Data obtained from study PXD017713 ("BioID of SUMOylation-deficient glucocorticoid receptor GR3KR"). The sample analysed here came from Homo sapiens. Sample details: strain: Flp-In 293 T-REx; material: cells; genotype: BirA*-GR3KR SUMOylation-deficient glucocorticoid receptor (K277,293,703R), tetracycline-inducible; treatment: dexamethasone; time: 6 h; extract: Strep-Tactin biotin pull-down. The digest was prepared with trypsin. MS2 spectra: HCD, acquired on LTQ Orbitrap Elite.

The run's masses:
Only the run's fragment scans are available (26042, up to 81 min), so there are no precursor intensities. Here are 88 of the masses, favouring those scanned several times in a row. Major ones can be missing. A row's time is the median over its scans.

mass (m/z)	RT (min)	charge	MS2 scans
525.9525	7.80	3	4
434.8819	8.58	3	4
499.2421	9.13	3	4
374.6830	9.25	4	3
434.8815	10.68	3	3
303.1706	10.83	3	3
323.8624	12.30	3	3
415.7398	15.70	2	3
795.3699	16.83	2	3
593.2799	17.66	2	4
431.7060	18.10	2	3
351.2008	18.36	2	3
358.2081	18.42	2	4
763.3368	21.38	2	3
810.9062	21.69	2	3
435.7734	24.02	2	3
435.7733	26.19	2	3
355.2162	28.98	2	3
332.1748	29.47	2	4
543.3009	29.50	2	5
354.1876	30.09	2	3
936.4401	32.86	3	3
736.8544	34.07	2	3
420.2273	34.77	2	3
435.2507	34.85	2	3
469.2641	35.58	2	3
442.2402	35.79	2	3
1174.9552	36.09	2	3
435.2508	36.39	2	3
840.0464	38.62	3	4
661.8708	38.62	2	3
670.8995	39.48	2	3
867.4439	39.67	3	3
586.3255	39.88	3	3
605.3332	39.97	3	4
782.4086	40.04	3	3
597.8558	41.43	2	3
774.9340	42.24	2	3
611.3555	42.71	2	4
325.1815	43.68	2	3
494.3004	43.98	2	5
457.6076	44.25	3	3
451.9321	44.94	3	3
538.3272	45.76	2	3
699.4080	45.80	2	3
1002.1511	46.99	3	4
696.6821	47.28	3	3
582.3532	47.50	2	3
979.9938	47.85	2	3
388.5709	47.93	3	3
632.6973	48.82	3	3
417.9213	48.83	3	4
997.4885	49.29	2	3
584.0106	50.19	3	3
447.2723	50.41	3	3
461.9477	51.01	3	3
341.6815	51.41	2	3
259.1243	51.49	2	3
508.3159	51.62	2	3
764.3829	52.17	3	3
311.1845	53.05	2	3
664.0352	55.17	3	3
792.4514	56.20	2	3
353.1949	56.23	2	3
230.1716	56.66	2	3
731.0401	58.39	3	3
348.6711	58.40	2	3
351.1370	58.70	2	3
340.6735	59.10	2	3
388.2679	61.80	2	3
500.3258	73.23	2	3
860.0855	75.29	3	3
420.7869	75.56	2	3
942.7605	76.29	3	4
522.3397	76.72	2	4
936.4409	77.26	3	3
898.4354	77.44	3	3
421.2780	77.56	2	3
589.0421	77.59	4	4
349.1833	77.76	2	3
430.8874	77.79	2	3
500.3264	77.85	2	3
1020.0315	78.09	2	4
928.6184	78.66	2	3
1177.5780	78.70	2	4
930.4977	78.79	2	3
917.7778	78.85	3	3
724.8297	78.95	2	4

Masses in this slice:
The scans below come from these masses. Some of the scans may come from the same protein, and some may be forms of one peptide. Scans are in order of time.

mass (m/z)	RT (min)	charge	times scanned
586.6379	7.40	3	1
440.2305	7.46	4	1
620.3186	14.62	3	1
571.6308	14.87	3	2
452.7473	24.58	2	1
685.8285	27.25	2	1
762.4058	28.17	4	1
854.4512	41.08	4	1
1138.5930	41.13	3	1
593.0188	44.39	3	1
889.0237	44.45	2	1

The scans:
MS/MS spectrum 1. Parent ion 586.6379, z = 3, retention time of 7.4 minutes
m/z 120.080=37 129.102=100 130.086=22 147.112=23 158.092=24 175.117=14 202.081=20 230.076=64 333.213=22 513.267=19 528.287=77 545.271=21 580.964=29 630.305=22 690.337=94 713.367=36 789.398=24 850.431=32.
Rank 1: KKKPNEDEVNQDSVK
Confidence in the match: probable
Marked peaks:
  129.102 b2^2
  690.337 y6
  580.964 p-NH3^3
  789.398 y7
  147.112 y1
  333.213 y3
  130.086 y1-NH3

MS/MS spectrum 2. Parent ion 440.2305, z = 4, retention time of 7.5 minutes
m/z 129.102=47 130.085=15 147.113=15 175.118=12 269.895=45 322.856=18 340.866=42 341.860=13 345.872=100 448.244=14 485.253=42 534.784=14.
Rank 1: KKKPNEDEVNQDSVK
Confidence in the match: probable
Marked peaks:
  129.102 b2^2
  485.253 b8^2
  147.113 y1
  130.085 y1-NH3
  534.784 b9^2
  448.244 y4

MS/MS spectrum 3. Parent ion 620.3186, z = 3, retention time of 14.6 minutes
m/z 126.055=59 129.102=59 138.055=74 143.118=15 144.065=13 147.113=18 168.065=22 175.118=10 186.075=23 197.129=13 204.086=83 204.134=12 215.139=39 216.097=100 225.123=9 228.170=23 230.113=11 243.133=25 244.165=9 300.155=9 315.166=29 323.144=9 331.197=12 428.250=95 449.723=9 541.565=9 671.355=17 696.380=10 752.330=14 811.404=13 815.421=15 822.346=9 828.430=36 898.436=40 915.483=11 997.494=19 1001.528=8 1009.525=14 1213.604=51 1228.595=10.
Rank 1: SQVKPDSVTASQPPSK, carrying O-linked sugar of composition HexNAc1 (+203.079 Da) at an undetermined site
Confidence in the match: probable
Marked peaks:
  216.097 b2
  428.250 y4
  204.086 HexNAc
  138.055 HexNAc fragment
  129.102 y1-H2O
  1213.604 y12
  828.430 Y0^2
  315.166 b3
  228.170 internal VK
  186.075 HexNAc-H2O
  168.065 HexNAc-2H2O
  147.113 y1
  671.355 y13^2
  815.421 y8
  144.065 HexNAc fragment
  331.197 y3
  1001.528 y10

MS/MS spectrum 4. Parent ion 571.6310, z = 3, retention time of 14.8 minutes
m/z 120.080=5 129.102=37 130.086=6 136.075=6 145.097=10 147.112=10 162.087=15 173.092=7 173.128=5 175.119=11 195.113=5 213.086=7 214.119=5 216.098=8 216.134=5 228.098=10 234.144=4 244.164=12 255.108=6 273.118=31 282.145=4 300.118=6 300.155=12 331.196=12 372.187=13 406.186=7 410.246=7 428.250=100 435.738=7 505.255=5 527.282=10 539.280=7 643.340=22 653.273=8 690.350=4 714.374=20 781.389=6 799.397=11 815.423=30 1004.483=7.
Rank 1: [+57.0215]-SQVKPDSVTASQPPSK
Confidence in the match: likely
Marked peaks:
  428.250 y4
  129.102 y1-H2O
  273.118 b2
  815.423 y8
  643.340 y6
  714.374 y7
  372.187 b3
  331.196 y3
  799.397 b7
  145.097 internal TA-CO
  147.112 y1
  216.098 internal SQ
  539.280 y5-NH3
  173.092 internal TA
  213.086 internal PD
  255.108 b2-H2O
  300.118 internal PDS
  781.389 b7-H2O
  130.086 y1-NH3
  216.134 y2-H2O
  195.113 internal PP
  234.144 y2
  282.145 internal PPS

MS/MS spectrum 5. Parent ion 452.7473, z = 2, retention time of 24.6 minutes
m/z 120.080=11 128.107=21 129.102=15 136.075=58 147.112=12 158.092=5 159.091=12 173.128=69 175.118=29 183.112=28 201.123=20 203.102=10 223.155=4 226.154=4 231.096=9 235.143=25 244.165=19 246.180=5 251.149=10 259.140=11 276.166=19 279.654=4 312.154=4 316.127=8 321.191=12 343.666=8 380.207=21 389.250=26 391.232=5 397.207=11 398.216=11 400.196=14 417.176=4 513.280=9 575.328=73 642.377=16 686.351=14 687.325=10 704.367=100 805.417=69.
Rank 1: VTEWITR
Confidence in the match: confident
Marked peaks:
  704.367 y5
  575.328 y4
  173.128 a2
  805.417 y6
  175.118 y1
  183.112 b2-H2O
  389.250 y3
  201.123 b2
  276.166 y2
  159.091 imm. W
  259.140 y2-NH3
  203.102 internal TE-CO
  231.096 internal TE
  316.127 internal EW
  158.092 y1-NH3
  279.654 y4-NH3^2
  312.154 b3-H2O
  417.176 internal TEW

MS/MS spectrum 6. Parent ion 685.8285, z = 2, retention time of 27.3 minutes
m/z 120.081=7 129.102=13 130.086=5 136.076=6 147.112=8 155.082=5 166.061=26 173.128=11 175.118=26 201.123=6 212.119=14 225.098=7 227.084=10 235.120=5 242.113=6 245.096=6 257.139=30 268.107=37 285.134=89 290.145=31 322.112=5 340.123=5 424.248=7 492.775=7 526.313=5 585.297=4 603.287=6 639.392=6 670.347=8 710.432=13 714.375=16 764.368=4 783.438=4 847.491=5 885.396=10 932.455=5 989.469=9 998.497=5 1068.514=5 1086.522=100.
Rank 1: FHPGSMPVIDDR
Confidence in the match: confident
Marked peaks:
  1086.522 y10
  285.134 b2
  290.145 y2
  257.139 a2
  175.118 y1
  714.375 y6
  989.469 y9
  120.081 imm. F
  603.287 y11-H2O^2
  242.113 internal PGS
  932.455 y8
  235.120 internal HP
  1068.514 y10-H2O
  155.082 internal PG

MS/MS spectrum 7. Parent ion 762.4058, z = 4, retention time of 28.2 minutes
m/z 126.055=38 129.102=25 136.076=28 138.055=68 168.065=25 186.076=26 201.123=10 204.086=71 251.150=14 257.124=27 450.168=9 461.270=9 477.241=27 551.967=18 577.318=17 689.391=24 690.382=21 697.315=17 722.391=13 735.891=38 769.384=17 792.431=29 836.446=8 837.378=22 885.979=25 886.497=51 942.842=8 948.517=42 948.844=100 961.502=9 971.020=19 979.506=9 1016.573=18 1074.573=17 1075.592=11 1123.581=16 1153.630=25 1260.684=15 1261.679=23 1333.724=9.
Rank 1: no reliable match

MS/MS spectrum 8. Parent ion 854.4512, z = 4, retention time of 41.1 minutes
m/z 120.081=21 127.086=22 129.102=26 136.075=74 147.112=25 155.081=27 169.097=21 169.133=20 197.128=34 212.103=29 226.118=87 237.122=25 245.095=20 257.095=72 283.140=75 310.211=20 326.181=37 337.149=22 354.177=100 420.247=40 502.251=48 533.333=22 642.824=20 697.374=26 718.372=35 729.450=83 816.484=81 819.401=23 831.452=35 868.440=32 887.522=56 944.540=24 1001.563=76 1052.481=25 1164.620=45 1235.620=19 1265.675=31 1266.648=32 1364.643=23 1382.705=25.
Rank 1: GPQAPAGYANVATHSTLVLTAQTYNASPVISSVK isolated at M+1
Confidence in the match: probable
Marked peaks:
  354.177 b4
  226.118 internal PQ
  729.450 y7
  816.484 y8
  1001.563 y10
  283.140 b3
  136.075 imm. Y
  887.522 y9
  1164.620 y11
  420.247 y4
  326.181 a4
  831.452 y16-NH3^2
  197.128 internal PV
  868.440 b18^2
  1265.675 y12
  155.081 b2
  129.102 y1-H2O
  697.374 y13^2
  1382.705 b28-H2O^2
  147.112 y1
  337.149 b4-NH3
  533.333 y5
  127.086 a2
  169.097 internal AP
  310.211 internal PVI
  169.133 internal PV-CO

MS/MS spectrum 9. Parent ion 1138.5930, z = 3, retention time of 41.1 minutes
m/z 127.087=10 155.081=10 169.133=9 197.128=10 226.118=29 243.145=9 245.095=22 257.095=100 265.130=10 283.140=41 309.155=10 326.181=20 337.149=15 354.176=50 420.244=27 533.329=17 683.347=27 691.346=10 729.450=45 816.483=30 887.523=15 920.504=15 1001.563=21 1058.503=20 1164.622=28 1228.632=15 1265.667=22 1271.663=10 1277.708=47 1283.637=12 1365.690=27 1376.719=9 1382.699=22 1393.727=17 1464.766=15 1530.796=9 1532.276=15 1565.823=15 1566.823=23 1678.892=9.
Rank 1: GPQAPAGYANVATHSTLVLTAQTYNASPVISSVK
Confidence in the match: probable
Marked peaks:
  354.176 b4
  729.450 y7
  283.140 b3
  816.483 y8
  226.118 internal PQ
  1164.622 y11
  420.244 y4
  1566.823 y15+i
  1265.667 y12
  1382.699 b28-H2O^2
  1001.563 y10
  326.181 a4
  533.329 y5
  1393.727 y13
  1464.766 y14
  1565.823 y15
  887.523 y9
  337.149 b4-NH3
  1532.276 b31-H2O^2
  265.130 b3-H2O
  197.128 internal PV
  127.087 a2
  155.081 b2
  1678.892 y16
  1376.719 y13-NH3
  169.133 internal PV-CO
  1530.796 y30^2

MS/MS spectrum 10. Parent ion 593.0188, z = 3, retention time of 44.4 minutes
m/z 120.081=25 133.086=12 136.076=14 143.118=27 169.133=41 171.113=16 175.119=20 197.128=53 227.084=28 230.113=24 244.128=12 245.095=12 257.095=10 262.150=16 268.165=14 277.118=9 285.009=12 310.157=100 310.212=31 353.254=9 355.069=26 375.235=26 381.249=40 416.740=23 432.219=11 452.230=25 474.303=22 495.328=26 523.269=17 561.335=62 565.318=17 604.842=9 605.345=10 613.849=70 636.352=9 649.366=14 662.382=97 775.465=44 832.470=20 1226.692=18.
Rank 1: VAPVIAPK[+226.0776]ITSVISR
Confidence in the match: probable
Marked peaks:
  662.382 y6
  613.849 y9^2
  561.335 y5
  197.128 internal PV
  775.465 y7
  169.133 internal PV-CO
  381.249 internal APVI
  310.212 internal PVI
  143.118 a2
  375.235 y3
  452.230 internal PK[+226.0776]
  474.303 y4
  175.119 y1
  832.470 internal PVIAPK[+226.0776]
  1226.692 y9
  565.318 y8^2
  523.269 internal APK[+226.0776]
  262.150 y2
  171.113 b2
  268.165 b3
  649.366 y10^2
  605.345 y9-H2O^2+i
  636.352 internal IAPK[+226.0776]
  604.842 y9-H2O^2

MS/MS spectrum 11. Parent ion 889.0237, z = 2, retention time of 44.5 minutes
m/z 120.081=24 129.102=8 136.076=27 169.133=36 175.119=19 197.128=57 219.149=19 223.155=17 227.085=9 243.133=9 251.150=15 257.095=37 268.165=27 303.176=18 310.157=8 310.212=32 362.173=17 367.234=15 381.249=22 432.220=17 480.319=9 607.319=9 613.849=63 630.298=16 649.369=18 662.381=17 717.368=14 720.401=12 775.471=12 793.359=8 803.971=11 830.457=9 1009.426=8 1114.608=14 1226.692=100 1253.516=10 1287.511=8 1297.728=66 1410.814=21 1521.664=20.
Same neutral mass as scan 10, in a different charge state and at about the same time. Recurring here: that scan's b3, y1, y6, y7, y9, y9^2 and y10^2.
Rank 1: VAPVIAPK[+226.0776]ITSVISR
Confidence in the match: probable
Marked peaks:
  1226.692 y9
  1297.728 y10
  613.849 y9^2
  197.128 internal PV
  169.133 internal PV-CO
  310.212 internal PVI
  268.165 b3
  381.249 internal APVI
  1410.814 y11
  175.119 y1
  649.369 y10^2
  662.381 y6
  367.234 b4
  775.471 y7
  803.971 y13^2
  480.319 b5

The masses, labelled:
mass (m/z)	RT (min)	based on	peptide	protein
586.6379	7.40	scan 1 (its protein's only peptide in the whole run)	KKKPNEDEVNQDSVK	KIAA1143 (rests on one peptide)
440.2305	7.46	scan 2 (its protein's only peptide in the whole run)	KKKPNEDEVNQDSVK	KIAA1143 (rests on one peptide)
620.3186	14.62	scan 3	SQVKPDSVTASQPPSK with O-linked sugar of composition HexNAc1 (+203.079 Da) (unlocalised)	SPEN
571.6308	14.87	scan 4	[+57.0215]-SQVKPDSVTASQPPSK (uncertain)	SPEN, if the peptide is right
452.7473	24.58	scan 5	VTEWITR	SPEN
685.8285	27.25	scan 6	FHPGSMPVIDDR	SPEN
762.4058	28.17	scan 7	unassigned	-
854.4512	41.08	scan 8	GPQAPAGYANVATHSTLVLTAQTYNASPVISSVK isolated at M+1	SPEN
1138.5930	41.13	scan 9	GPQAPAGYANVATHSTLVLTAQTYNASPVISSVK	SPEN
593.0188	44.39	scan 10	VAPVIAPK[+226.0776]ITSVISR	SPEN
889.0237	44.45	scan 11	VAPVIAPK[+226.0776]ITSVISR	SPEN

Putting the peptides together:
- Scans 3, 5, 6, 8, 9, 10 and 11: 5 peptides of Msx2-interacting protein (SPEN, Q96T58). These scans cover residues 2498-2504, 2610-2624, 2785-2796 and 2854-2903 of its 3664 residues. Scan 4 may belong here too.